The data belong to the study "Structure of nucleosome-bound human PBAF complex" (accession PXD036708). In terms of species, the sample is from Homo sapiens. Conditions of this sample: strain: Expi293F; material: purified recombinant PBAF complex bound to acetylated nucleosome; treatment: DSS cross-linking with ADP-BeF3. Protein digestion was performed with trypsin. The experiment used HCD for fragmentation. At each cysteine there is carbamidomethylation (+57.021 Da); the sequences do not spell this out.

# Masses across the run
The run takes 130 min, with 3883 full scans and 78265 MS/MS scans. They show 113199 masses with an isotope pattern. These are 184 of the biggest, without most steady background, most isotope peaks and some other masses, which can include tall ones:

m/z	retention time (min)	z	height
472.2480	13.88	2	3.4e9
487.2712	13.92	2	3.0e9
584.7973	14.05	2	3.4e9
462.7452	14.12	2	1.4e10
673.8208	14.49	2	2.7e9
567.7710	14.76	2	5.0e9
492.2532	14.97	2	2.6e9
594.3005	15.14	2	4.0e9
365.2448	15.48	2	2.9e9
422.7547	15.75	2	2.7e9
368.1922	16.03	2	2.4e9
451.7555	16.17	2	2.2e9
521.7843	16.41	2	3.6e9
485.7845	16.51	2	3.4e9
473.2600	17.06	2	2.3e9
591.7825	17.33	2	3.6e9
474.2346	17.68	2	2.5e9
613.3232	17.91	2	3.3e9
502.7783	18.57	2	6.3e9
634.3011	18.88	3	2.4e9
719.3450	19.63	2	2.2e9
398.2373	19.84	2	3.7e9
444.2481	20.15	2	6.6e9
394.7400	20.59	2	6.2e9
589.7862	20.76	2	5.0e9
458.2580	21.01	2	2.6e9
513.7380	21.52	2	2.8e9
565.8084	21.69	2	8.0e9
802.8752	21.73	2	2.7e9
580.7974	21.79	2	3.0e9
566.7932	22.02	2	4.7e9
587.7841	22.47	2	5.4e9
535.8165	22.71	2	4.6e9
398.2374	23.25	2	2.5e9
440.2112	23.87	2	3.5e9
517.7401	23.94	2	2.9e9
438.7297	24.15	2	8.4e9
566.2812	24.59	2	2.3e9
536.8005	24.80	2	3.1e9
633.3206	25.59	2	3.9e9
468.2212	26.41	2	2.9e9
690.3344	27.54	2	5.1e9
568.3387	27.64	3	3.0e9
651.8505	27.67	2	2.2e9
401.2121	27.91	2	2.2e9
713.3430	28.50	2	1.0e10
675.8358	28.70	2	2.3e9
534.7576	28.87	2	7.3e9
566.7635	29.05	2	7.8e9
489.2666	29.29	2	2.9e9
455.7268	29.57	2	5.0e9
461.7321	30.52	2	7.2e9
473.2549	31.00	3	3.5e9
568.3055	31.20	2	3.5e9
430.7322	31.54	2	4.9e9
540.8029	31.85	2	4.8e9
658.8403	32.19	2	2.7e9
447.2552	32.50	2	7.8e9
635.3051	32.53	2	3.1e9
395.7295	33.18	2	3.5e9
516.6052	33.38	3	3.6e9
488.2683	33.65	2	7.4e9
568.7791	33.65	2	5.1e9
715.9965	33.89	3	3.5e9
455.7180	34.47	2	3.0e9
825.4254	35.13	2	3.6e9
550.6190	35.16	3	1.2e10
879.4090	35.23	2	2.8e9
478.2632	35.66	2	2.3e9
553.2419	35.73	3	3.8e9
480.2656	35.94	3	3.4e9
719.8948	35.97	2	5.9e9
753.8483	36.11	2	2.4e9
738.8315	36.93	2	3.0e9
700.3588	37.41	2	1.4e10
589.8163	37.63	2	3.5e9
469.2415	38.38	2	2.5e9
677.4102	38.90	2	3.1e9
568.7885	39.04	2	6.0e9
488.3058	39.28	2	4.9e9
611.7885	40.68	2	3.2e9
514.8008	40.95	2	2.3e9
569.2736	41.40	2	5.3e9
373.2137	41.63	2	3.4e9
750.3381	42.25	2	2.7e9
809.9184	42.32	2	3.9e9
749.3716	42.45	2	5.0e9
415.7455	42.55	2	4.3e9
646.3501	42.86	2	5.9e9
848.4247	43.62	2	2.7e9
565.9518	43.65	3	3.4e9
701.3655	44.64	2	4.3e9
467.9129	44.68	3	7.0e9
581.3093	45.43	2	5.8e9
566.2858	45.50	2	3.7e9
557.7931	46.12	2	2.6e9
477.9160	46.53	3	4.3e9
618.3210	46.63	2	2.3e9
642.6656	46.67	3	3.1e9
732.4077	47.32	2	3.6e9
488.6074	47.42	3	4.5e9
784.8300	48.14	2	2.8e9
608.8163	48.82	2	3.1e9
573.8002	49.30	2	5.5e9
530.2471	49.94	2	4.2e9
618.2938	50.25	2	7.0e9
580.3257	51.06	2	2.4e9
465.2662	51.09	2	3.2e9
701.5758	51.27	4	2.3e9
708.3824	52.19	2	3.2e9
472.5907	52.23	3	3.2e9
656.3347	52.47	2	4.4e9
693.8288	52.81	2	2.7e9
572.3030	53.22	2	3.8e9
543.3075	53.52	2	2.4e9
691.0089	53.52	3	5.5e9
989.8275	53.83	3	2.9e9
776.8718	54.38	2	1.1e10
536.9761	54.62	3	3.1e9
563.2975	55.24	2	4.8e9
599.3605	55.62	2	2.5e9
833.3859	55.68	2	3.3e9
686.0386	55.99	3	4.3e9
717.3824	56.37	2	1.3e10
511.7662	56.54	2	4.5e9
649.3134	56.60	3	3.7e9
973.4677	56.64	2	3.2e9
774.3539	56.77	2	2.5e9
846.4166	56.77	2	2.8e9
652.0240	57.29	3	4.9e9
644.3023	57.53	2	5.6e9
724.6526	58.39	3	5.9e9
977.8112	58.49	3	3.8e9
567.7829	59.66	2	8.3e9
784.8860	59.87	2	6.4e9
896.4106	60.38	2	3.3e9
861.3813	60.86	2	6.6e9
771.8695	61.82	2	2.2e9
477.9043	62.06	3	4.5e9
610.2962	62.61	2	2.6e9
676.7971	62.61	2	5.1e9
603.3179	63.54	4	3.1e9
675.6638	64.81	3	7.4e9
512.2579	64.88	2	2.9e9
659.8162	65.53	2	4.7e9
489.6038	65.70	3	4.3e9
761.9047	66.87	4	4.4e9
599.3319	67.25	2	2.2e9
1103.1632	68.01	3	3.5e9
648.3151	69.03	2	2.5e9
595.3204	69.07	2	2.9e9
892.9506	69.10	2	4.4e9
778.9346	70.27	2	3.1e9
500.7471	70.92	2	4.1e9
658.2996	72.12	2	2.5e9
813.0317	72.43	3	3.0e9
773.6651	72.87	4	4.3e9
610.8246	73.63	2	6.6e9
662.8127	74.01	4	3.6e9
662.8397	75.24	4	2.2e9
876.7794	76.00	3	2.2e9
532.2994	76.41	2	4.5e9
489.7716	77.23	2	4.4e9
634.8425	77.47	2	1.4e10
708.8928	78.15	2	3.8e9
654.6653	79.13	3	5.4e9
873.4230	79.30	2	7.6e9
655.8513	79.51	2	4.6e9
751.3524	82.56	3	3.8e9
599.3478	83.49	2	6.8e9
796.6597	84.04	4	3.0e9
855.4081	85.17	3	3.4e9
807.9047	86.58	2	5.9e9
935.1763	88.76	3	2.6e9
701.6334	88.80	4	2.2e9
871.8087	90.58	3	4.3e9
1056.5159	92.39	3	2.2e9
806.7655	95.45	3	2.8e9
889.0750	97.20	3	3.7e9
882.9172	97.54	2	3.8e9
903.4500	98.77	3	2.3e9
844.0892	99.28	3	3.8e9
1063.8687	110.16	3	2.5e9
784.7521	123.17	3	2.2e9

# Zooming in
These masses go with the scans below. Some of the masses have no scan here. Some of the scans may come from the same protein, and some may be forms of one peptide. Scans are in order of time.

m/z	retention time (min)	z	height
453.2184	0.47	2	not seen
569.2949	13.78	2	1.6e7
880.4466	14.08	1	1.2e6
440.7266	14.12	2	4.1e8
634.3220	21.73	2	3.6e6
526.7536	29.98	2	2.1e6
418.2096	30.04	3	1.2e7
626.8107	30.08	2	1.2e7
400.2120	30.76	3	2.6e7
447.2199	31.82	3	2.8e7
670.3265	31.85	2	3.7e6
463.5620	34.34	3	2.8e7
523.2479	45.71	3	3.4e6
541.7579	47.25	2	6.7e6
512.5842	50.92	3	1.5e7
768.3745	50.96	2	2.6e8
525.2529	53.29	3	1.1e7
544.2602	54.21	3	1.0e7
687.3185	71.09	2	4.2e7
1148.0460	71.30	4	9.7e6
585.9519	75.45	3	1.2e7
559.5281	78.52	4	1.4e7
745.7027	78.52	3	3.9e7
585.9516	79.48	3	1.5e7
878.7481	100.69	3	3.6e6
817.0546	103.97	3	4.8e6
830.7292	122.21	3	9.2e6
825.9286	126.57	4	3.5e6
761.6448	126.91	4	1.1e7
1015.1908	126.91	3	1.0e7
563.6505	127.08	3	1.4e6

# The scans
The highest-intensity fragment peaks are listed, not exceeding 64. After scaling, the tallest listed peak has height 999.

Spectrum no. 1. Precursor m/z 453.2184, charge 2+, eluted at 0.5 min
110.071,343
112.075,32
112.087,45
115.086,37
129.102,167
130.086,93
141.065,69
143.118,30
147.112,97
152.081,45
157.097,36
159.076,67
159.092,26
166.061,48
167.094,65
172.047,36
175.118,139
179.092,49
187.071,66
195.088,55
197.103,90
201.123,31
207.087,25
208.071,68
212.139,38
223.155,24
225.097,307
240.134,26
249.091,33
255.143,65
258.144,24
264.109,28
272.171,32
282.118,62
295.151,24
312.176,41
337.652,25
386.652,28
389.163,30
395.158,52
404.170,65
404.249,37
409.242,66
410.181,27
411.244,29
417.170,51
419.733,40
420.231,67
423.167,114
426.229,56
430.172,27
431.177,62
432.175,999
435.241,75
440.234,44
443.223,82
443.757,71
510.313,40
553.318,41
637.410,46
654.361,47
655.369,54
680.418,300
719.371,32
Sequences that fit: no peptide assigned

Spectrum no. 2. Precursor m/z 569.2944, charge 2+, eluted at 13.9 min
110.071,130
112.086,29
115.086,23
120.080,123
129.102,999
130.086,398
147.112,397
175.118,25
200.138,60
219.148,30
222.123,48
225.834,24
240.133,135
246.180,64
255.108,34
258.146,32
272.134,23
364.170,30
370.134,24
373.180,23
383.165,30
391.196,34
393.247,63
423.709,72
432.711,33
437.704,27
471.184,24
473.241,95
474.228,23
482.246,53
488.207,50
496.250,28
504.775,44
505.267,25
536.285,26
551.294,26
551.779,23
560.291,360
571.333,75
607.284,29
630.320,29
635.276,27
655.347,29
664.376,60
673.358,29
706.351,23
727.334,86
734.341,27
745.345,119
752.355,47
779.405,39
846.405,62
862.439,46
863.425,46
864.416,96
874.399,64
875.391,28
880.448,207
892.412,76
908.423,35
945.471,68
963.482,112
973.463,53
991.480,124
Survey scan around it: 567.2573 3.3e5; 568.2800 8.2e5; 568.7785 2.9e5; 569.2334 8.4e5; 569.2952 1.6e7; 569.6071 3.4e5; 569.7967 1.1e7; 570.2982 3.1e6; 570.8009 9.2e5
Sequences that fit: {"EKTDRDFVK": "99%"}
From: AT-rich interactive domain-containing protein 2 (ARID2, Q68CP9)
Fragment assignments:
- 147.11: y1
- 246.18: y2
- 393.25: y3
- 664.38: y5
- 779.41: y6
- 880.45: y7
- 504.78: y8++
- 258.15: b2
- 630.32: b5
- 745.35: b6
- 373.18: b6++
- 892.41: b7
- 991.48: b8
- 129.10: y1-H2O
- 130.09: y1-NH3
- 862.44: y7-H2O
- 863.43: y7-NH3
- 240.13: b2-H2O
- 727.33: b6-H2O
- 364.17: b6-H2O++
- 874.40: b7-H2O
- 875.39: b7-NH3
- 437.70: b7-H2O++
- 973.46: b8-H2O
- 864.42: a7
- 963.48: a8
- 560.29: precursor-H2O++
- 272.13: int DR
- 488.21: int TDRD
- 112.09: Imm-R-NH3
- 120.08: Imm-F

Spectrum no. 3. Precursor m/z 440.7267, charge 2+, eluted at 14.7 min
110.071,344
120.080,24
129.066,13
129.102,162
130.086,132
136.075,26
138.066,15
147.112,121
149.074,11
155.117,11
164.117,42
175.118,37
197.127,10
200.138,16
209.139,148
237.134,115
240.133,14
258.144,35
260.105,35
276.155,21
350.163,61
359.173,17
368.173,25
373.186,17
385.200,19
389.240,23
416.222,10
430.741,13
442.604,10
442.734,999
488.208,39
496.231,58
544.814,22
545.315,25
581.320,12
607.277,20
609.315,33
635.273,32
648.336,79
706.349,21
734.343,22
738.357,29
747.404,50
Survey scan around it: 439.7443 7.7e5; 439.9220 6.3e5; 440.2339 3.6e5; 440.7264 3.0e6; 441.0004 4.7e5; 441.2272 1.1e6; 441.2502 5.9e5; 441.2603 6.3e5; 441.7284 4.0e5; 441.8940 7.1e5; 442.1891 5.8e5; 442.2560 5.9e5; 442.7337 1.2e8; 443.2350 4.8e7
Relative to scan 2, this peptide measures about 257.14 Da lighter. The peaks in common include scan 2's y1. Shifted by that mass: scan 2's b6 to 488.21 (b4 here), b7 to 635.27 (b5 here), b8 to 734.34 (b6 here).
Sequences that fit: {"TDRDFVK": "90%"}
From: AT-rich interactive domain-containing protein 2 (ARID2, Q68CP9)
Fragment assignments:
- 147.11: y1
- 488.21: b4
- 635.27: b5
- 734.34: b6
- 129.10: y1-H2O
- 130.09: y1-NH3
- 607.28: a5
- 706.35: a6
- 120.08: Imm-F

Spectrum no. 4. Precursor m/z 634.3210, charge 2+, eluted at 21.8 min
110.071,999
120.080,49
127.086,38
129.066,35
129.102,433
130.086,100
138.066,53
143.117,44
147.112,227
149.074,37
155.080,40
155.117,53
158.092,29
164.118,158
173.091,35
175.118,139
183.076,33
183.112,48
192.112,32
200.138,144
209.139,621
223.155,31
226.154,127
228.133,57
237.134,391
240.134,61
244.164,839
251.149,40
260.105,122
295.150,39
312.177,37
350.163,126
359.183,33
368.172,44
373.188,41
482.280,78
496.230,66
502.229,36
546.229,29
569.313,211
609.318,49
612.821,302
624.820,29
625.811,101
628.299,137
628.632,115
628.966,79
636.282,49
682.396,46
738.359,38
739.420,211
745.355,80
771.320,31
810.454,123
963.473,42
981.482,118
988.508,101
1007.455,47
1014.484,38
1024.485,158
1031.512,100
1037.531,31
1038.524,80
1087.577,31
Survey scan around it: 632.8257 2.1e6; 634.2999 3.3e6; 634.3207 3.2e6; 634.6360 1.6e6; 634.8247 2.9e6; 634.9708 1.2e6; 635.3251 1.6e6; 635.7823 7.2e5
Sequences that fit: {"HVMQLEK(+43.01)DPK": "90%"}
From: AT-rich interactive domain-containing protein 2 (ARID2, Q68CP9)
Fragment assignments:
- 147.11: y1
- 244.16: y2
- 1031.51: y8
- 237.13: b2
- 368.17: b3
- 496.23: b4
- 609.32: b5
- 738.36: b6
- 1024.49: b8
- 129.10: y1-H2O
- 130.09: y1-NH3
- 226.15: y2-H2O
- 1014.48: y8-NH3
- 350.16: b3-H2O
- 1007.46: b8-NH3
- 209.14: a2
- 625.81: precursor-NH3++
- 260.11: int MQ
- 373.19: int MQL
- 502.23: int MQLE
- 110.07: Imm-H

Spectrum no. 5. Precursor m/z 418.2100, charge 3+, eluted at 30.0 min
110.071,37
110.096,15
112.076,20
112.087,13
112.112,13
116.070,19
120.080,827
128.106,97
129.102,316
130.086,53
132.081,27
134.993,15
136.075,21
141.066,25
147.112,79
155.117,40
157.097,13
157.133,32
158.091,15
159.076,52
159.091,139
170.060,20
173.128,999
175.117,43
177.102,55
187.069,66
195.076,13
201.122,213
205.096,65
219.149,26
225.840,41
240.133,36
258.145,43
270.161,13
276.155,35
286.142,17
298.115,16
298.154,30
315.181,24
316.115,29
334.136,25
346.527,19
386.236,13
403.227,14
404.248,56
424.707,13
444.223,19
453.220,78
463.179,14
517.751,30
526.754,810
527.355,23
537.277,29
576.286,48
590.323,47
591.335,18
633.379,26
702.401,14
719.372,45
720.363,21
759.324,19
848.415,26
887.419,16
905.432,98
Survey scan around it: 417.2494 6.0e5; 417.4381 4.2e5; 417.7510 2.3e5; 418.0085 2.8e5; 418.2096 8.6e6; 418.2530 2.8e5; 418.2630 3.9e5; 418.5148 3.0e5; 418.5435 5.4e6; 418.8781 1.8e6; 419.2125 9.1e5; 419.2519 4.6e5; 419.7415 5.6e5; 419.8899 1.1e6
Sequences that fit: {"TVFGEEWKEK": "99%"}
From: AT-rich interactive domain-containing protein 2 (ARID2, Q68CP9)
Fragment assignments:
- 147.11: y1
- 276.16: y2
- 404.25: y3
- 590.32: y4
- 719.37: y5
- 848.42: y6
- 424.71: y6++
- 905.43: y7
- 453.22: y7++
- 526.75: y8++
- 576.29: y9++
- 201.12: b2
- 129.10: y1-H2O
- 130.09: y1-NH3
- 258.15: y2-H2O
- 386.24: y3-H2O
- 887.42: y7-H2O
- 517.75: y8-H2O++
- 173.13: a2
- 159.08: int GE-CO
- 177.10: int FG-CO
- 187.07: int GE
- 205.10: int FG
- 315.18: int WK
- 316.12: int GEE
- 334.14: int FGE
- 444.22: int EWK
- 463.18: int FGEE
- 120.08: Imm-F
- 159.09: Imm-W

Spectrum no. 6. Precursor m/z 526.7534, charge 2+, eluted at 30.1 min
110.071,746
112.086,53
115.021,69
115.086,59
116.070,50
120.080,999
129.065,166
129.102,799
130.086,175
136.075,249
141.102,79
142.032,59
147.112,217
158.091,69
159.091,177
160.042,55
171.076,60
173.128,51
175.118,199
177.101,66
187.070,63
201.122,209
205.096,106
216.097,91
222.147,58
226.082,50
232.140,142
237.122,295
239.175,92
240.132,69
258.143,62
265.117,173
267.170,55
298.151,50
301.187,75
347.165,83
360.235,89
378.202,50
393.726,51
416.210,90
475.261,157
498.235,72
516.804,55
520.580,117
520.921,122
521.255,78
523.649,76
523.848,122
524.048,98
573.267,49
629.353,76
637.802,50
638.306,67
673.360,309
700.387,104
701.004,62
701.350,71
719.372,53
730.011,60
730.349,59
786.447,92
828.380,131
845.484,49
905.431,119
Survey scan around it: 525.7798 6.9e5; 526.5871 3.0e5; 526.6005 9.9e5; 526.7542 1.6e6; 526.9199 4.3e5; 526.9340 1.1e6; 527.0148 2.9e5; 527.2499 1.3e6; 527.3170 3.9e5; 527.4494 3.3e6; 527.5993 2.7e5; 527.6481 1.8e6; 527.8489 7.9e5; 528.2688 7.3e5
Relative to scan 5, this peptide measures about 200.12 Da lighter. Shared peaks include that scan's y1, y5 and y7.
Sequences that fit: {"FGEEWKEK": "55%"}
From: AT-rich interactive domain-containing protein 2 (ARID2, Q68CP9), if the peptide is right
Fragment assignments:
- 147.11: y1
- 719.37: y5
- 905.43: y7
- 205.10: b2
- 129.10: y1-H2O
- 130.09: y1-NH3
- 258.14: y2-H2O
- 701.35: y5-H2O
- 177.10: a2
- 573.27: int EEWK
- 120.08: Imm-F
- 159.09: Imm-W

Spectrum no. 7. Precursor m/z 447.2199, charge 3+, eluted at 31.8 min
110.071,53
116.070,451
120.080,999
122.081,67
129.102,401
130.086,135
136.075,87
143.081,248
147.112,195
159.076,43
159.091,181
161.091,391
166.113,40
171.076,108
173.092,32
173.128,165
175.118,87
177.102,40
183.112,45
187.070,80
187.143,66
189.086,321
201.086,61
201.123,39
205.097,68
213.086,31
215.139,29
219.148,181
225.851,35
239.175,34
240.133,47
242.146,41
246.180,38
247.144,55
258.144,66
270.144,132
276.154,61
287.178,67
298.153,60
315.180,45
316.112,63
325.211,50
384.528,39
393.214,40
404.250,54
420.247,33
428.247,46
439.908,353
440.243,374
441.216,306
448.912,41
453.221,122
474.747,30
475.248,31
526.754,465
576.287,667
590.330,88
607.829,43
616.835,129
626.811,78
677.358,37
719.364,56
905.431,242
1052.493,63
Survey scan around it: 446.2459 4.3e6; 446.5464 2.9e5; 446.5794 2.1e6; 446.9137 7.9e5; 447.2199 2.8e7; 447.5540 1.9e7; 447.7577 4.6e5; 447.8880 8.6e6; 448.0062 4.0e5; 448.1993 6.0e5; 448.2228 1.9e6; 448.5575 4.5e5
Compared with scan 5, the neutral mass is about 87.03 Da heavier. Recurring here: that scan's y2, y3, y4, y5, y7, y7++, y8++ and y9++.
Sequences that fit: {"STVFGEEWKEK": "99%"}
From: AT-rich interactive domain-containing protein 2 (ARID2, Q68CP9)
Fragment assignments:
- 147.11: y1
- 276.15: y2
- 404.25: y3
- 590.33: y4
- 719.36: y5
- 905.43: y7
- 453.22: y7++
- 1052.49: y8
- 526.75: y8++
- 576.29: y9++
- 384.53: y9+++
- 626.81: y10++
- 189.09: b2
- 129.10: y1-H2O
- 130.09: y1-NH3
- 258.14: y2-H2O
- 171.08: b2-H2O
- 270.14: b3-H2O
- 161.09: a2
- 441.22: precursor-H2O+++
- 159.08: int GE-CO
- 173.13: int TV-CO
- 177.10: int FG-CO
- 183.11: int TV-H2O
- 187.07: int GE
- 201.12: int TV
- 205.10: int FG
- 219.15: int VF-CO
- 247.14: int VF
- 315.18: int WK
- 316.11: int GEE
- 120.08: Imm-F
- 159.09: Imm-W

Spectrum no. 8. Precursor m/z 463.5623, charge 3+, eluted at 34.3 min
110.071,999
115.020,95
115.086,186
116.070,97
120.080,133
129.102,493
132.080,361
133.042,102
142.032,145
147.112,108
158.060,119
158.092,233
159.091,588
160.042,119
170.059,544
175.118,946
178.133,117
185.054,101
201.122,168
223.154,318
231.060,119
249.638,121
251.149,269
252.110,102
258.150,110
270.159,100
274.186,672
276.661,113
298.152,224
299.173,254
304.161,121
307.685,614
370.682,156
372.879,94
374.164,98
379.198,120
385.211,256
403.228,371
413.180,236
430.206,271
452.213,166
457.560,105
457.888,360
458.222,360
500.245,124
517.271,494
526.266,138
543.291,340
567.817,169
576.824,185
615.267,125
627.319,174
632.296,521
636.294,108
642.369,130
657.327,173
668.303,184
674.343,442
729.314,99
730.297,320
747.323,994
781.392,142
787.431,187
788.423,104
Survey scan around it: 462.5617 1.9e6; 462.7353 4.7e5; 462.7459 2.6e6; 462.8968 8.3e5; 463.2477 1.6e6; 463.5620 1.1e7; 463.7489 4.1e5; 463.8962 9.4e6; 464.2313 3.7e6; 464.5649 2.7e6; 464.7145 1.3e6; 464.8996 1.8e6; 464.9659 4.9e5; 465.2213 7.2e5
Sequences that fit: {"WKDIVDDNEVR": "99%"}
From: AT-rich interactive domain-containing protein 2 (ARID2, Q68CP9)
Fragment assignments:
- 175.12: y1
- 274.19: y2
- 403.23: y3
- 517.27: y4
- 632.30: y5
- 747.32: y6
- 374.16: y6++
- 158.09: b2++
- 430.21: b3
- 543.29: b4
- 379.20: b6++
- 500.25: y4-NH3
- 615.27: y5-NH3
- 729.31: y6-H2O
- 730.30: y6-NH3
- 298.15: b2-NH3
- 413.18: b3-NH3
- 526.27: b4-NH3
- 370.68: b6-NH3++
- 457.56: precursor-H2O+++
- 457.89: precursor-NH3+++
- 231.06: int DD
- 159.09: Imm-W
- 458.22: precursor-NH3+++ 13C

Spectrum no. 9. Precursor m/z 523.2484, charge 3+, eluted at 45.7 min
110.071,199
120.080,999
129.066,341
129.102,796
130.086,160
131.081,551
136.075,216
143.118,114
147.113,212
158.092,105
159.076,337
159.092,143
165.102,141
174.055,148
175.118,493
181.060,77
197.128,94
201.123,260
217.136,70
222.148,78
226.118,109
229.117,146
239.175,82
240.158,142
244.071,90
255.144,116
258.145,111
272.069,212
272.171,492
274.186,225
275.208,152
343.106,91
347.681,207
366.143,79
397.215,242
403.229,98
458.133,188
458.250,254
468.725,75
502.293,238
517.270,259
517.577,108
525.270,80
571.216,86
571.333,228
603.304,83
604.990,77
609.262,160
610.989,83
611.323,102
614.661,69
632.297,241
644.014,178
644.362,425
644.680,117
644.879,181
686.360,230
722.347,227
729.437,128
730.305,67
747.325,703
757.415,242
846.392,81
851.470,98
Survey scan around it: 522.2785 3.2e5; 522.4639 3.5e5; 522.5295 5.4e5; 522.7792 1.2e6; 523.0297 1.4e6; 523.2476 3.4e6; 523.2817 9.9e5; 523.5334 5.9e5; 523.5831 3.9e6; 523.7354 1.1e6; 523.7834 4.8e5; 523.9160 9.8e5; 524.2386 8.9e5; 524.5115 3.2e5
Against scan 8, this peptide measures about 179.06 Da heavier. Recurring here: that scan's y1, y2, y3, y4, y5 and y6. Moved by the same mass, divided by the ion's charge: that scan's b3 to 609.26 (b4 here), b4 to 722.35 (b5 here), b6++ to 468.73 (b7++ here).
Sequences that fit: {"FW(+31.99)KDIVDDNEVR": "90%"}
From: AT-rich interactive domain-containing protein 2 (ARID2, Q68CP9)
Fragment assignments:
- 175.12: y1
- 274.19: y2
- 403.23: y3
- 517.27: y4
- 632.30: y5
- 747.33: y6
- 846.39: y7
- 366.14: b2
- 609.26: b4
- 722.35: b5
- 468.73: b7++
- 158.09: y1-NH3
- 517.58: precursor-NH3+++
- 120.08: Imm-F
- 159.09: Imm-W

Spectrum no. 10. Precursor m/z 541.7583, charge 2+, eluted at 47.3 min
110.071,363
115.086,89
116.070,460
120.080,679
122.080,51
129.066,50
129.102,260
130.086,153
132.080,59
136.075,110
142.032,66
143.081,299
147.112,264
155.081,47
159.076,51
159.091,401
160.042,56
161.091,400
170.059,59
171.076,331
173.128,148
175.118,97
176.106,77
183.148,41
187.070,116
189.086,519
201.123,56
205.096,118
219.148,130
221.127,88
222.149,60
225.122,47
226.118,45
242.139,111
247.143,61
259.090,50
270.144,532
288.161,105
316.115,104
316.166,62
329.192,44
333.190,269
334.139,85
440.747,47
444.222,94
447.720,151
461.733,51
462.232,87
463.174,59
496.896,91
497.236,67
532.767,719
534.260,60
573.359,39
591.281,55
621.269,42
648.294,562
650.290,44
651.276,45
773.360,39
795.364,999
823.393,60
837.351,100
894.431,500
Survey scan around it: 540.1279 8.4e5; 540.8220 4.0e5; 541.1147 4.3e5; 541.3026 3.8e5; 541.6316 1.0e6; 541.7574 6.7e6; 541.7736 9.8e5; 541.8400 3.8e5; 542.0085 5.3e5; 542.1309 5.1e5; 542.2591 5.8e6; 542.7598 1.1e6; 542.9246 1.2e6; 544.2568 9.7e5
Compared with scan 7, the neutral mass is about 257.14 Da lighter. Recurring here: scan 7's b2 and y1. Moved by the same mass, divided by the ion's charge: scan 7's y4 to 333.19 (y2 here), y5 to 462.23 (y3 here), y7 to 648.29 (y5 here), y8 to 795.36 (y6 here), y9++ to 447.72 (y7++ here).
Sequences that fit: {"STVFGEEWK": "99%"}
From: AT-rich interactive domain-containing protein 2 (ARID2, Q68CP9)
Fragment assignments:
- 147.11: y1
- 333.19: y2
- 462.23: y3
- 648.29: y5
- 795.36: y6
- 894.43: y7
- 447.72: y7++
- 189.09: b2
- 129.10: y1-H2O
- 130.09: y1-NH3
- 316.17: y2-NH3
- 444.22: y3-H2O
- 171.08: b2-H2O
- 270.14: b3-H2O
- 161.09: a2
- 159.08: int GE-CO
- 173.13: int TV-CO
- 187.07: int GE
- 201.12: int TV
- 205.10: int FG
- 219.15: int VF-CO
- 247.14: int VF
- 259.09: int EE
- 334.14: int FGE
- 120.08: Imm-F
- 159.09: Imm-W

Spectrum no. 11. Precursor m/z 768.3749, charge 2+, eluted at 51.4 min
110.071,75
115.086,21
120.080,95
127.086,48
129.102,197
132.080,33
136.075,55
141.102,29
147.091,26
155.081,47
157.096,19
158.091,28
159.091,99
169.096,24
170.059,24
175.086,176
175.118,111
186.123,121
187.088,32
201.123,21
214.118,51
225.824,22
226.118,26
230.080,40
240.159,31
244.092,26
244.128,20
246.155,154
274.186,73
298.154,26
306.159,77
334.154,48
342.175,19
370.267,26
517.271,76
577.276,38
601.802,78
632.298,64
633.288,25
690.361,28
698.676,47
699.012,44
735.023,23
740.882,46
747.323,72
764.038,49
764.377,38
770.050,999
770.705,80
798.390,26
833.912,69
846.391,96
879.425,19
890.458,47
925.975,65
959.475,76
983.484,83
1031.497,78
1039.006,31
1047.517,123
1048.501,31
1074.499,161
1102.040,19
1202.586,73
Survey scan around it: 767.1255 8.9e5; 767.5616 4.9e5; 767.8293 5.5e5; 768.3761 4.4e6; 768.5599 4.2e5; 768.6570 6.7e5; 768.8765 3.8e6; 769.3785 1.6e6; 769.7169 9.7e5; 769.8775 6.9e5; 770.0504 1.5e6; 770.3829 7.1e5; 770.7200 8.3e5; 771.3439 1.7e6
Relative to scan 9, the neutral mass is about 31.99 Da lighter. The peaks in common include scan 9's y1, y2, y4, y5, y6 and y7. Shifted by that mass: scan 9's b2 to 334.15, b4 to 577.28, b5 to 690.36.
Sequences that fit: {"FWKDIVDDNEVR": "99%"}
From: AT-rich interactive domain-containing protein 2 (ARID2, Q68CP9)
Fragment assignments:
- 175.12: y1
- 274.19: y2
- 517.27: y4
- 632.30: y5
- 747.32: y6
- 846.39: y7
- 959.48: y8
- 1074.50: y9
- 1202.59: y10
- 601.80: y10++
- 334.15: b2
- 577.28: b4
- 690.36: b5
- 158.09: y1-NH3
- 306.16: a2
- 120.08: Imm-F
- 159.09: Imm-W

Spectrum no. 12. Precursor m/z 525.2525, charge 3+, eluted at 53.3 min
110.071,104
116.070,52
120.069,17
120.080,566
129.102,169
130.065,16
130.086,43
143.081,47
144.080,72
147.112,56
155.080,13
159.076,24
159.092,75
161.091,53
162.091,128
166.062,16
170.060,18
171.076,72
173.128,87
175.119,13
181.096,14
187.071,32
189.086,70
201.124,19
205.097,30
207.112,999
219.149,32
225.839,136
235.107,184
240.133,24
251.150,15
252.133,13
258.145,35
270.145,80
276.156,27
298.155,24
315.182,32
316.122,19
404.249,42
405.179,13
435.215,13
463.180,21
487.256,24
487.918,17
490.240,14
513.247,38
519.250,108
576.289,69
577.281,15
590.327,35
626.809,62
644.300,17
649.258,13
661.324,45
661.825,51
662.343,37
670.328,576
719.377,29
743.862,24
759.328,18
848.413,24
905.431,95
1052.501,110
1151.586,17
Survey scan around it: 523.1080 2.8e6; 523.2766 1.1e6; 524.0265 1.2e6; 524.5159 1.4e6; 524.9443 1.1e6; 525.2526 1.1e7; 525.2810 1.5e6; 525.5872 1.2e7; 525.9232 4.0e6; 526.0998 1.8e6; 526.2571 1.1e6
Relative to scan 7, the neutral mass is about 234.10 Da heavier. Recurring here: scan 7's y2, y3, y4, y5, y7, y8, y9++ and y10++.
Sequences that fit: {"SFSTVFGEEWKEK": "99%"}
From: AT-rich interactive domain-containing protein 2 (ARID2, Q68CP9)
Fragment assignments:
- 147.11: y1
- 276.16: y2
- 404.25: y3
- 590.33: y4
- 719.38: y5
- 848.41: y6
- 905.43: y7
- 1052.50: y8
- 576.29: y9++
- 626.81: y10++
- 670.33: y11++
- 743.86: y12++
- 235.11: b2
- 129.10: y1-H2O
- 130.09: y1-NH3
- 258.15: y2-H2O
- 661.32: y11-H2O++
- 405.18: b4-H2O
- 207.11: a2
- 519.25: precursor-H2O+++
- 159.08: int GE-CO
- 161.09: int ST-CO
- 171.08: int ST-H2O
- 173.13: int TV-CO
- 187.07: int GE
- 189.09: int ST
- 201.12: int TV
- 205.10: int FG
- 315.18: int WK
- 463.18: int FGEE
- 120.08: Imm-F
- 159.09: Imm-W
- 661.83: y11-H2O++ 13C

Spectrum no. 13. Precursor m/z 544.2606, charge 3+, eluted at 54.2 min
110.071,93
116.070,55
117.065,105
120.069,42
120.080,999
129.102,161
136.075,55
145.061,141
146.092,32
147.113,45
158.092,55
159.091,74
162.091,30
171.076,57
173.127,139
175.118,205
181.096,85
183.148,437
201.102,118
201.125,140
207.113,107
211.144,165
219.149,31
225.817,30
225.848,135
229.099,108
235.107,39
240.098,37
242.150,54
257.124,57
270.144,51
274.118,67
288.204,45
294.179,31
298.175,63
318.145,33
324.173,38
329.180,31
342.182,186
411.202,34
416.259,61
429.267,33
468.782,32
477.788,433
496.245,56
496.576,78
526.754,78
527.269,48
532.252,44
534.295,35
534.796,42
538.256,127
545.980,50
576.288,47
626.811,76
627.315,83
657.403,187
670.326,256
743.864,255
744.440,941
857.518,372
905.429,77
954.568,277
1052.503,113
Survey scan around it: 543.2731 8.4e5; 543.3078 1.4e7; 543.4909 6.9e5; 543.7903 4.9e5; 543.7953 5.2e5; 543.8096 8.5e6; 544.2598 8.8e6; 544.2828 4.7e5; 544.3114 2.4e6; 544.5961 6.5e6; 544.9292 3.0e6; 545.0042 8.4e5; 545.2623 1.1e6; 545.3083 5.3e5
Relative to scan 12, this peptide measures about 57.02 Da heavier. Shared peaks include scan 12's y1, y7, y8, y9++, y10++, y11++ and y12++.
Sequences that fit: {"GSFSTVFGEEWKEK": "99%"}
From: AT-rich interactive domain-containing protein 2 (ARID2, Q68CP9)
Fragment assignments:
- 147.11: y1
- 905.43: y7
- 1052.50: y8
- 526.75: y8++
- 576.29: y9++
- 626.81: y10++
- 670.33: y11++
- 743.86: y12++
- 496.25: y12+++
- 145.06: b2
- 129.10: y1-H2O
- 274.12: b3-H2O
- 117.07: a2
- 538.26: precursor-H2O+++
- 120.08: Imm-F
- 159.09: Imm-W
- 496.58: y12+++ 13C
- 627.32: y10++ 13C

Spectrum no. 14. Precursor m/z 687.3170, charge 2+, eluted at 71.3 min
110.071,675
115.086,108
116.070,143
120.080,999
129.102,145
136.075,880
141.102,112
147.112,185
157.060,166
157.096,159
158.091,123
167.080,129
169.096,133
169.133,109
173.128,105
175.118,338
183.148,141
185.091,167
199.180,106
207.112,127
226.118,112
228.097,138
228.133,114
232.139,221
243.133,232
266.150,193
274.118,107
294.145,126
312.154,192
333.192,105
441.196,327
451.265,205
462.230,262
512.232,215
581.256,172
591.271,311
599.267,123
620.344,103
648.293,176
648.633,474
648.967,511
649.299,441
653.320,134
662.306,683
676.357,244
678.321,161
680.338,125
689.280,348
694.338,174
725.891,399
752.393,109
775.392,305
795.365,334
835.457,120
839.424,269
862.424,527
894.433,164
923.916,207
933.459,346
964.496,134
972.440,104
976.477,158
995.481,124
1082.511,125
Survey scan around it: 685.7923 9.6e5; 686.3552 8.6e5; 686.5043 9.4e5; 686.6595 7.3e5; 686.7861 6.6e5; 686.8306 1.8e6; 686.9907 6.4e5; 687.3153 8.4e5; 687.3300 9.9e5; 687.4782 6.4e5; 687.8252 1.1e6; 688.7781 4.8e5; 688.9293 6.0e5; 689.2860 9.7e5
Compared with scan 13, the neutral mass is about 257.14 Da lighter. Shared peaks include scan 13's y1. Moved by the same mass: scan 13's y7 to 648.29 (y5 here), y8 to 795.37 (y6 here).
Sequences that fit: {"GSFSTVFGEEWK": "99%"}
From: AT-rich interactive domain-containing protein 2 (ARID2, Q68CP9)
Fragment assignments:
- 147.11: y1
- 333.19: y2
- 462.23: y3
- 591.27: y4
- 648.29: y5
- 795.37: y6
- 894.43: y7
- 995.48: y8
- 1082.51: y9
- 129.10: y1-H2O
- 274.12: b3-H2O
- 678.32: precursor-H2O++
- 120.08: Imm-F

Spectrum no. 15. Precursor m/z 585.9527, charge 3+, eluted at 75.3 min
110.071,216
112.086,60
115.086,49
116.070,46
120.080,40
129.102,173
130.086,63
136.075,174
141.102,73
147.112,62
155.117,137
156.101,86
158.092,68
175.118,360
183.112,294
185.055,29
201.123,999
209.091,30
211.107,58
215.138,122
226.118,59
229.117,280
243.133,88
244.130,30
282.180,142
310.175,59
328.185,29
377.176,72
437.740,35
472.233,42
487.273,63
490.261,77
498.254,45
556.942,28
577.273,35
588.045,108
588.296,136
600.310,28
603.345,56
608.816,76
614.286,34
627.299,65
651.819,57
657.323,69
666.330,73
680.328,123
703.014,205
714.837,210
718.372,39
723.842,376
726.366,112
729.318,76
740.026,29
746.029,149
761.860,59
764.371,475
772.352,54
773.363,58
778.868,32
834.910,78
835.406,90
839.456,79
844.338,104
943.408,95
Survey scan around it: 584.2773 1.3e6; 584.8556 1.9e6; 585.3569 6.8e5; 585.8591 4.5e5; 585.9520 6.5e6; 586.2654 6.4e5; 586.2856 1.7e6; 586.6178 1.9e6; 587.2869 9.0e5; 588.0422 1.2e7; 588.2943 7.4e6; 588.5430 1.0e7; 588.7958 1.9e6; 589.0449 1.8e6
Sequences that fit: {"DIVDD(-18.01)NEVRDLISDR": "45%", "DIVD(-18.01)DNEVRDLISDR": "45%"}
The doubt is over which residue is modified.
From: AT-rich interactive domain-containing protein 2 (ARID2, Q68CP9)
Fragment assignments (best match):
- 175.12: y1
- 377.18: y3
- 490.26: y4
- 603.35: y5
- 718.37: y6
- 437.74: y7++
- 487.27: y8++
- 608.82: y10++
- 657.32: y11++
- 714.84: y12++
- 764.37: y13++
- 229.12: b2
- 328.19: b3
- 158.09: y1-NH3
- 211.11: b2-H2O
- 310.18: b3-H2O
- 201.12: a2
- 112.09: Imm-R-NH3

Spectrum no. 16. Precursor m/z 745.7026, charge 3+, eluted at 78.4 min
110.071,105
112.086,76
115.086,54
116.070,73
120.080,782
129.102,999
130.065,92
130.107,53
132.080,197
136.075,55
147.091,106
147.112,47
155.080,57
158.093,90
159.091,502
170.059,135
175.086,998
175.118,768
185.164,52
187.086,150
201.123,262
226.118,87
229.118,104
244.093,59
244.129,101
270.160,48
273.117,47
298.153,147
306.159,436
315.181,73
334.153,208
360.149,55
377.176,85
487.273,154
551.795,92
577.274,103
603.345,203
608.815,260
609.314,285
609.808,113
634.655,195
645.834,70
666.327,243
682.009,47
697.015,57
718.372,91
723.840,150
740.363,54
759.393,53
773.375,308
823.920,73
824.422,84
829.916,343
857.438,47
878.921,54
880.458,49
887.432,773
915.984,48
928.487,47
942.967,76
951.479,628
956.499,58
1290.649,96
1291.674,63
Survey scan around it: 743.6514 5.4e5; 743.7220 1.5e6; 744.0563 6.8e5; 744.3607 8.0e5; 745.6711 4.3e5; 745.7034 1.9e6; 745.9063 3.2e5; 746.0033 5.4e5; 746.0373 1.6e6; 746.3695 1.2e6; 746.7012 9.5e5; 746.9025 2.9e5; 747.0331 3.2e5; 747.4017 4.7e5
Relative to scan 11, the neutral mass is about 699.35 Da heavier. Shared peaks include scan 11's b2, b4 and y1. Moved by the same mass, divided by the ion's charge: scan 11's y10++ to 951.48 (y16++ here).
Sequences that fit: {"FWKDIVDDNEVRDLISDR": "98%"}
From: AT-rich interactive domain-containing protein 2 (ARID2, Q68CP9)
Fragment assignments:
- 175.12: y1
- 377.18: y3
- 603.35: y5
- 718.37: y6
- 487.27: y8++
- 551.80: y9++
- 608.82: y10++
- 666.33: y11++
- 723.84: y12++
- 773.38: y13++
- 829.92: y14++
- 887.43: y15++
- 951.48: y16++
- 634.66: y16+++
- 334.15: b2
- 577.27: b4
- 158.09: y1-NH3
- 273.12: y2-NH3
- 360.15: y3-NH3
- 857.44: y7-NH3
- 878.92: y15-NH3++
- 942.97: y16-NH3++
- 306.16: a2
- 201.12: int IS
- 229.12: int DI
- 244.09: int NE
- 244.13: int KD
- 315.18: int WK
- 112.09: Imm-R-NH3
- 120.08: Imm-F
- 159.09: Imm-W
- 609.31: y10++ 13C

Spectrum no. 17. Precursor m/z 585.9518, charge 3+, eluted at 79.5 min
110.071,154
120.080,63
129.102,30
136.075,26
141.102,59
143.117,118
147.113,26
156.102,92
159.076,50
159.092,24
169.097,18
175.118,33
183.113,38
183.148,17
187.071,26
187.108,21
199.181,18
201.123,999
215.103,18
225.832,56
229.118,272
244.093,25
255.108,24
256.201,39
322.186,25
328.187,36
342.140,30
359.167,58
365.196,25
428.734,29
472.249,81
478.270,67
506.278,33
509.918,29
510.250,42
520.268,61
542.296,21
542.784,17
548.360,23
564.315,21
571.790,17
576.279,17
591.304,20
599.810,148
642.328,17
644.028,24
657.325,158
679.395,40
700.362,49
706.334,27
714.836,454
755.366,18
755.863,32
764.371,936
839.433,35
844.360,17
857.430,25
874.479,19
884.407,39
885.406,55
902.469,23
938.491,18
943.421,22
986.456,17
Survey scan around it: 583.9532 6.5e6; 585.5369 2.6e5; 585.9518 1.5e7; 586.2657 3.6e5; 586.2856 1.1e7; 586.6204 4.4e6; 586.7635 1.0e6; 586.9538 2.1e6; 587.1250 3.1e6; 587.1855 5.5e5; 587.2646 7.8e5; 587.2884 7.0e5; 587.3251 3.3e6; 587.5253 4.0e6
Sequences that fit: {"DIVDDNEVRDLISD(-18.01)R": "80%", "DIVDDNEVRDLIS(-18.01)DR": "10%"}
The doubt is over which residue is modified.
From: AT-rich interactive domain-containing protein 2 (ARID2, Q68CP9)
Fragment assignments (best match):
- 175.12: y1
- 359.17: y3
- 472.25: y4
- 700.36: y6
- 428.73: y7++
- 478.27: y8++
- 542.78: y9++
- 599.81: y10++
- 657.33: y11++
- 714.84: y12++
- 764.37: y13++
- 509.92: y13+++
- 229.12: b2
- 328.19: b3
- 255.11: y2-NH3
- 342.14: y3-NH3
- 839.43: y7-NH3
- 755.37: y13-H2O++
- 755.86: y13-NH3++
- 201.12: a2
- 187.11: int VD-CO
- 215.10: int VD
- 244.09: int NE
- 510.25: y13+++ 13C

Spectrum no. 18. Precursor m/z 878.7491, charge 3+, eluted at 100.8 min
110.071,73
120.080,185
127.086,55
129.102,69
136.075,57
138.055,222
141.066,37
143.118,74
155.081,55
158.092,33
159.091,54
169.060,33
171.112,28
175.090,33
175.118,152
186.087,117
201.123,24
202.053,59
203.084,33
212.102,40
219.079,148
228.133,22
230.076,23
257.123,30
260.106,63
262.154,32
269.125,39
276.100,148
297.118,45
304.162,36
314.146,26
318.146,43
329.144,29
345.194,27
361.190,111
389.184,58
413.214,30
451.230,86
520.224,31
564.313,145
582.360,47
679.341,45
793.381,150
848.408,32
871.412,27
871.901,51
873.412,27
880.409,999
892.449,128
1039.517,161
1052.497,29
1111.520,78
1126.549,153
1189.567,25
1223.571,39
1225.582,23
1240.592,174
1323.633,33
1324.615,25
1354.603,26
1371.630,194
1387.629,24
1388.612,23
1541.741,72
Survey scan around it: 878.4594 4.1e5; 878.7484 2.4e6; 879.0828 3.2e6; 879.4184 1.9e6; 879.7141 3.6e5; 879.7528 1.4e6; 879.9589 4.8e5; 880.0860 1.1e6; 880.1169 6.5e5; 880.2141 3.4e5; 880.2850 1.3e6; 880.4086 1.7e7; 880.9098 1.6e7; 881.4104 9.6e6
Sequences that fit: {"ANAGVFDDTLGSFSTVFGEEWKEK": "85%"}
From: AT-rich interactive domain-containing protein 2 (ARID2, Q68CP9)
Fragment assignments:
- 848.41: y6
- 1052.50: y8
- 1111.52: y19++
- 1189.57: y21++
- 793.38: y21+++
- 186.09: b2
- 257.12: b3
- 314.15: b4
- 413.21: b5
- 129.10: y1-H2O
- 169.06: b2-NH3
- 297.12: b4-NH3
- 158.09: a2
- 120.08: Imm-F
- 159.09: Imm-W

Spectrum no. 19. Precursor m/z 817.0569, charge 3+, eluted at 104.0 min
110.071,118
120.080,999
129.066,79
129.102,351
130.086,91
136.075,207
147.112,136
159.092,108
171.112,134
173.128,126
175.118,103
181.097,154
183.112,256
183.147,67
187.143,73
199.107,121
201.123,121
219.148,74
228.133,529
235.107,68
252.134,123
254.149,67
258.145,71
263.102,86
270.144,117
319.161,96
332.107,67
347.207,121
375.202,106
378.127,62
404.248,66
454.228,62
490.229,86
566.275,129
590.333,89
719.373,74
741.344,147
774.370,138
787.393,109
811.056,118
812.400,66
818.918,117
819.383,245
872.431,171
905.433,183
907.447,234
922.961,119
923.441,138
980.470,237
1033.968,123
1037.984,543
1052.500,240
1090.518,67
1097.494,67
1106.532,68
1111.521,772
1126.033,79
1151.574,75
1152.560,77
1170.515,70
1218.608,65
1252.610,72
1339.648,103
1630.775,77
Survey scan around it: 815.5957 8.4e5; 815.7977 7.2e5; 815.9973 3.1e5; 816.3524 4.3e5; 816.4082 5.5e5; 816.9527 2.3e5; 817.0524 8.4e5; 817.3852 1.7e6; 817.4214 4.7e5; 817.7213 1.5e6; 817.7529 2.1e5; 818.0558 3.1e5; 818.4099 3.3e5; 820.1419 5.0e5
Against scan 18, this peptide measures about 185.08 Da lighter. The peaks in common include scan 18's y8 and y19++. Shifted by that mass: that scan's b4 to 129.07 (b2 here), b5 to 228.13 (b3 here).
Sequences that fit: {"AGVFDDTLGSFSTVFGEEWKEK": "90%"}
From: AT-rich interactive domain-containing protein 2 (ARID2, Q68CP9)
Fragment assignments:
- 147.11: y1
- 404.25: y3
- 590.33: y4
- 719.37: y5
- 905.43: y7
- 1052.50: y8
- 1151.57: y9
- 1252.61: y10
- 1339.65: y11
- 787.39: y13++
- 1630.78: y14
- 872.43: y15++
- 922.96: y16++
- 980.47: y17++
- 1037.98: y18++
- 1111.52: y19++
- 741.34: y19+++
- 774.37: y20+++
- 129.07: b2
- 228.13: b3
- 375.20: b4
- 490.23: b5
- 819.38: b8
- 129.10: y1-H2O
- 130.09: y1-NH3
- 258.15: y2-H2O
- 1152.56: y20-NH3++
- 347.21: a4
- 811.06: precursor-H2O+++
- 171.11: int LG
- 173.13: int TV-CO
- 183.11: int TV-H2O
- 201.12: int TV
- 235.11: int SF
- 263.10: int FD
- 332.11: int DDT
- 378.13: int FDD
- 120.08: Imm-F
- 159.09: Imm-W

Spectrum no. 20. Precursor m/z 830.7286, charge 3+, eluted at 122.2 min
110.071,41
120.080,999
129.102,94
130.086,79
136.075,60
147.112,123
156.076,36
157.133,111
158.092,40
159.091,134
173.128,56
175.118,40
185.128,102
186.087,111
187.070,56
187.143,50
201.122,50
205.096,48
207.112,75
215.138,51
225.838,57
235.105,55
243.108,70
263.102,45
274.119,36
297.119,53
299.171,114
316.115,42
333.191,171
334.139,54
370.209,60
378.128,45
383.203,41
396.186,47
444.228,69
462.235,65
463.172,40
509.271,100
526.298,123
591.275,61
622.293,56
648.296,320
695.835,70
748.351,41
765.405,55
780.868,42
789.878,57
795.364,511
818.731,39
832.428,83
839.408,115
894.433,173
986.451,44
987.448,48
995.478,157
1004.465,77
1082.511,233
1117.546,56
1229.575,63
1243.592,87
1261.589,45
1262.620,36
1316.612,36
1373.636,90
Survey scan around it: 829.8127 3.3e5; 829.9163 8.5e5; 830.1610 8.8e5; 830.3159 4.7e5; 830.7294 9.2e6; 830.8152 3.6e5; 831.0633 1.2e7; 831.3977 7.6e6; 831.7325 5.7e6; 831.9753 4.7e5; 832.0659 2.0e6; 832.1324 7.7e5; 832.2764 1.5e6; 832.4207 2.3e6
Relative to scan 14, the neutral mass is about 1116.54 Da heavier. Shared peaks include scan 14's y2, y3, y4, y5, y6, y7, y8 and y9.
Sequences that fit: {"LANAGVFDDTLGSFSTVFGEEWK": "99%"}
From: AT-rich interactive domain-containing protein 2 (ARID2, Q68CP9)
Fragment assignments:
- 147.11: y1
- 333.19: y2
- 462.24: y3
- 591.28: y4
- 648.30: y5
- 795.36: y6
- 894.43: y7
- 995.48: y8
- 1082.51: y9
- 1229.58: y10
- 1316.61: y11
- 1373.64: y12
- 185.13: b2
- 299.17: b3
- 370.21: b4
- 526.30: b6
- 1004.47: b10
- 1117.55: b11
- 129.10: y1-H2O
- 130.09: y1-NH3
- 509.27: b6-NH3
- 986.45: b10-H2O
- 987.45: b10-NH3
- 1243.59: b13-H2O
- 157.13: a2
- 158.09: int AN-CO
- 173.13: int TV-CO
- 186.09: int AN
- 187.07: int GE
- 187.14: int TL-CO
- 201.12: int TV
- 205.10: int FG
- 207.11: int SF-CO
- 215.14: int TL
- 235.11: int SF
- 243.11: int NAG
- 263.10: int FD
- 316.12: int GEE
- 334.14: int FGE
- 378.13: int FDD
- 120.08: Imm-F
- 159.09: Imm-W

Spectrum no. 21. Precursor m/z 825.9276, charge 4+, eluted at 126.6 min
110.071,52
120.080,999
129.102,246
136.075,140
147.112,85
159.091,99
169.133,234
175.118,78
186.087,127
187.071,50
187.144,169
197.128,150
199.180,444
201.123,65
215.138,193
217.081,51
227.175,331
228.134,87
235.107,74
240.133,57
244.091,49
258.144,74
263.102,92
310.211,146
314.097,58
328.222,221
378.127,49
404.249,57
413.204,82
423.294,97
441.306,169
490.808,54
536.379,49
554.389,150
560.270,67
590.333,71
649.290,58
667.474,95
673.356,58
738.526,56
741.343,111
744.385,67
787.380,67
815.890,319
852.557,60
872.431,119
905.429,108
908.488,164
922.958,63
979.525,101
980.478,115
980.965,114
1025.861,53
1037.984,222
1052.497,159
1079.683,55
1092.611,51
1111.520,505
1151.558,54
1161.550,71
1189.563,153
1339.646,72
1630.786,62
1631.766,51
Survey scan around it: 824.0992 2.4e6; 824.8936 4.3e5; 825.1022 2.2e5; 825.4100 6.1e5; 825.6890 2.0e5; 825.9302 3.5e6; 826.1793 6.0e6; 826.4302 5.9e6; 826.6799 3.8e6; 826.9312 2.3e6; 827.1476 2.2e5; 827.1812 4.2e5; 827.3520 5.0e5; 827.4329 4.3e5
Relative to scan 18, the neutral mass is about 666.46 Da heavier. The peaks in common include scan 18's y8, y19++ and y21++. Shifted by that mass: that scan's b2 to 852.56 (b8 here), b5 to 1079.68 (b11 here).
Sequences that fit: {"IITLLLANAGVFDDTLGSFSTVFGEEWKEK": "99%"}
From: AT-rich interactive domain-containing protein 2 (ARID2, Q68CP9)
Fragment assignments:
- 147.11: y1
- 404.25: y3
- 590.33: y4
- 905.43: y7
- 1052.50: y8
- 1151.56: y9
- 1339.65: y11
- 787.38: y13++
- 1630.79: y14
- 815.89: y14++
- 872.43: y15++
- 922.96: y16++
- 980.48: y17++
- 1037.98: y18++
- 1111.52: y19++
- 741.34: y19+++
- 1189.56: y21++
- 227.18: b2
- 328.22: b3
- 441.31: b4
- 554.39: b5
- 667.47: b6
- 852.56: b8
- 1079.68: b11
- 129.10: y1-H2O
- 258.14: y2-H2O
- 310.21: b3-H2O
- 423.29: b4-H2O
- 536.38: b5-H2O
- 199.18: a2
- 186.09: int AN
- 187.07: int GE
- 187.14: int IT-CO
- 197.13: int IT-H2O
- 201.12: int TV
- 215.14: int IT
- 217.08: int DT
- 228.13: int AGV
- 235.11: int SF
- 263.10: int FD
- 378.13: int FDD
- 120.08: Imm-F
- 159.09: Imm-W

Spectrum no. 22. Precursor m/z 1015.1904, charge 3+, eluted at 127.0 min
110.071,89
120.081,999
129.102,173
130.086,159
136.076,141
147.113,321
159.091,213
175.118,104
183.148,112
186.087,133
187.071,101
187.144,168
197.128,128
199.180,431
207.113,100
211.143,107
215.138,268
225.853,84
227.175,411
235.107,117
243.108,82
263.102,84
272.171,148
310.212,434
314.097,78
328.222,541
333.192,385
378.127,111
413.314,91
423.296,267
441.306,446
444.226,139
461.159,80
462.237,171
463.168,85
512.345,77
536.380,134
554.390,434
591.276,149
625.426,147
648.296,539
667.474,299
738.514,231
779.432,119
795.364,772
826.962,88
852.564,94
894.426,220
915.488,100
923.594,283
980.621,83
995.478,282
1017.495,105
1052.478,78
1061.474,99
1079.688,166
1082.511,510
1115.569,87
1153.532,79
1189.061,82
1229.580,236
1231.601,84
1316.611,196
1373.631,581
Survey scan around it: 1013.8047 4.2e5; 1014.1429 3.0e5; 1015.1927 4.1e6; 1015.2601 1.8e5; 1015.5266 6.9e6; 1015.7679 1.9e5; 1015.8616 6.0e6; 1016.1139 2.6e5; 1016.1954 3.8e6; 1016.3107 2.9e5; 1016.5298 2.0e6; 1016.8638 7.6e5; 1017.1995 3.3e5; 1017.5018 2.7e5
Against scan 21, the neutral mass is about 257.13 Da lighter. Shared peaks include that scan's b2, b3, b4, b5, b6, b8, b11 and y1. Moved by the same mass: scan 21's y4 to 333.19 (y2 here), y7 to 648.30 (y5 here), y8 to 795.36 (y6 here), y9 to 894.43 (y7 here), y11 to 1082.51 (y9 here).
Sequences that fit: {"IITLLLANAGVFDDTLGSFSTVFGEEWK": "99%"}
From: AT-rich interactive domain-containing protein 2 (ARID2, Q68CP9)
Fragment assignments:
- 147.11: y1
- 333.19: y2
- 462.24: y3
- 591.28: y4
- 648.30: y5
- 795.36: y6
- 894.43: y7
- 995.48: y8
- 1082.51: y9
- 1229.58: y10
- 1316.61: y11
- 1373.63: y12
- 1153.53: y21++
- 1189.06: y22++
- 227.18: b2
- 328.22: b3
- 441.31: b4
- 554.39: b5
- 667.47: b6
- 738.51: b7
- 852.56: b8
- 923.59: b9
- 980.62: b10
- 1079.69: b11
- 129.10: y1-H2O
- 130.09: y1-NH3
- 444.23: y3-H2O
- 1052.48: y19-NH3++
- 310.21: b3-H2O
- 423.30: b4-H2O
- 536.38: b5-H2O
- 199.18: a2
- 413.31: a4
- 186.09: int AN
- 187.07: int GE
- 187.14: int IT-CO
- 197.13: int IT-H2O
- 207.11: int SF-CO
- 215.14: int IT
- 235.11: int SF
- 243.11: int NAG
- 263.10: int FD
- 378.13: int FDD
- 120.08: Imm-F
- 159.09: Imm-W

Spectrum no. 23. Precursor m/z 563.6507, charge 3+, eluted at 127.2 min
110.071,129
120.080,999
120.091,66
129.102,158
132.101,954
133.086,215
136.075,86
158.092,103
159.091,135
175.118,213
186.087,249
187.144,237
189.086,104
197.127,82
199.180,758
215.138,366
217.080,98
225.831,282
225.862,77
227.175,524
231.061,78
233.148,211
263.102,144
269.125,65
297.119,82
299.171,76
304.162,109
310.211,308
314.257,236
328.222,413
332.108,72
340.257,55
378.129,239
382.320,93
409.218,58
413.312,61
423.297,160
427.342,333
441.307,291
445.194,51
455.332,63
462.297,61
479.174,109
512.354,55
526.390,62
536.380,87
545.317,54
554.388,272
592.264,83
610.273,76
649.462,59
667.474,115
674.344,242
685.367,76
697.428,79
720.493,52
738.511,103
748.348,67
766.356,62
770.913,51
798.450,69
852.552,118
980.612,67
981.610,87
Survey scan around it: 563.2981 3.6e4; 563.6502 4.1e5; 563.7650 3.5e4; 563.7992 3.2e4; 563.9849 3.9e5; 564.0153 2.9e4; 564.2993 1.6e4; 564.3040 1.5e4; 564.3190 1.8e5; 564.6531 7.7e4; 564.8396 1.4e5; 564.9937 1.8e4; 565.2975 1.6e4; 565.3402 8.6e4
Compared with scan 22, the neutral mass is about 1354.62 Da lighter. The peaks in common include that scan's b2, b3, b4, b5, b6, b7, b8 and b10.
Sequences that fit: {"IITLLLANAGVFDDTL": "99%"}
From: AT-rich interactive domain-containing protein 2 (ARID2, Q68CP9)
Fragment assignments:
- 132.10: y1
- 233.15: y2
- 610.27: y5
- 766.36: y7
- 227.18: b2
- 328.22: b3
- 441.31: b4
- 554.39: b5
- 667.47: b6
- 738.51: b7
- 852.55: b8
- 980.61: b10
- 215.14: y2-H2O
- 445.19: y4-H2O
- 592.26: y5-H2O
- 748.35: y7-H2O
- 310.21: b3-H2O
- 423.30: b4-H2O
- 536.38: b5-H2O
- 649.46: b6-H2O
- 720.49: b7-H2O
- 199.18: a2
- 413.31: a4
- 158.09: int AN-CO
- 186.09: int AN
- 189.09: int DT-CO
- 217.08: int DT
- 231.06: int DD
- 263.10: int FD
- 299.17: int LAN
- 304.16: int GVF
- 332.11: int DDT
- 340.26: int LLL
- 378.13: int FDD
- 479.17: int FDDT
- 120.08: Imm-F

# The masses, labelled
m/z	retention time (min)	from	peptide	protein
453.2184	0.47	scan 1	no label	-
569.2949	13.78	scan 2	EKTDRDFVK	ARID2
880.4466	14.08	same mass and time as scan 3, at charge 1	TDRDFVK	ARID2
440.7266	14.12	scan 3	TDRDFVK	ARID2
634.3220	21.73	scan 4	HVMQLEK(+43.01)DPK	ARID2
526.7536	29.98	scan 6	FGEEWKEK (uncertain)	ARID2, if the peptide is right
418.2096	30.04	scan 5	TVFGEEWKEK	ARID2
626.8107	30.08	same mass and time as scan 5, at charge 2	TVFGEEWKEK	ARID2
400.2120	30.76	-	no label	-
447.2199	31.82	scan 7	STVFGEEWKEK	ARID2
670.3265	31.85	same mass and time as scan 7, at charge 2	STVFGEEWKEK	ARID2
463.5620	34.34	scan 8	WKDIVDDNEVR	ARID2
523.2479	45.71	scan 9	FW(+31.99)KDIVDDNEVR	ARID2
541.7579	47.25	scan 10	STVFGEEWK	ARID2
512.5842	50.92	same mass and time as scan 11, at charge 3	FWKDIVDDNEVR	ARID2
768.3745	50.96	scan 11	FWKDIVDDNEVR	ARID2
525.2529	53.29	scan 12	SFSTVFGEEWKEK	ARID2
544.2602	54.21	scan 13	GSFSTVFGEEWKEK	ARID2
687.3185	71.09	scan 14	GSFSTVFGEEWK	ARID2
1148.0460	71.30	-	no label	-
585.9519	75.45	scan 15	DIVDD(-18.01)NEVRDLISDR (site uncertain)	ARID2
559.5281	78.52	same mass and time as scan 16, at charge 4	FWKDIVDDNEVRDLISDR	ARID2
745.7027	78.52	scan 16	FWKDIVDDNEVRDLISDR	ARID2
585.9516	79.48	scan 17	DIVDDNEVRDLISD(-18.01)R (site uncertain)	ARID2
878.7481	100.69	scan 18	ANAGVFDDTLGSFSTVFGEEWKEK	ARID2
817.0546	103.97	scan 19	AGVFDDTLGSFSTVFGEEWKEK	ARID2
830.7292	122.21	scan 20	LANAGVFDDTLGSFSTVFGEEWK	ARID2
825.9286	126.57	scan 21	IITLLLANAGVFDDTLGSFSTVFGEEWKEK	ARID2
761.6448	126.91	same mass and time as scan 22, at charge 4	IITLLLANAGVFDDTLGSFSTVFGEEWK	ARID2
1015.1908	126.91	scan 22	IITLLLANAGVFDDTLGSFSTVFGEEWK	ARID2
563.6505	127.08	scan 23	IITLLLANAGVFDDTL	ARID2

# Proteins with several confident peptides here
- Scans 2, 3, 4, 5, 7, 8, 9, 10, 11, 12, 13, 14, 15, 16, 17, 18, 19, 20, 21, 22 and 23: 19 peptides of AT-rich interactive domain-containing protein 2 (ARID2, Q68CP9). These scans cover residues 189-253 of its 1835 residues. Scan 6 may belong here too.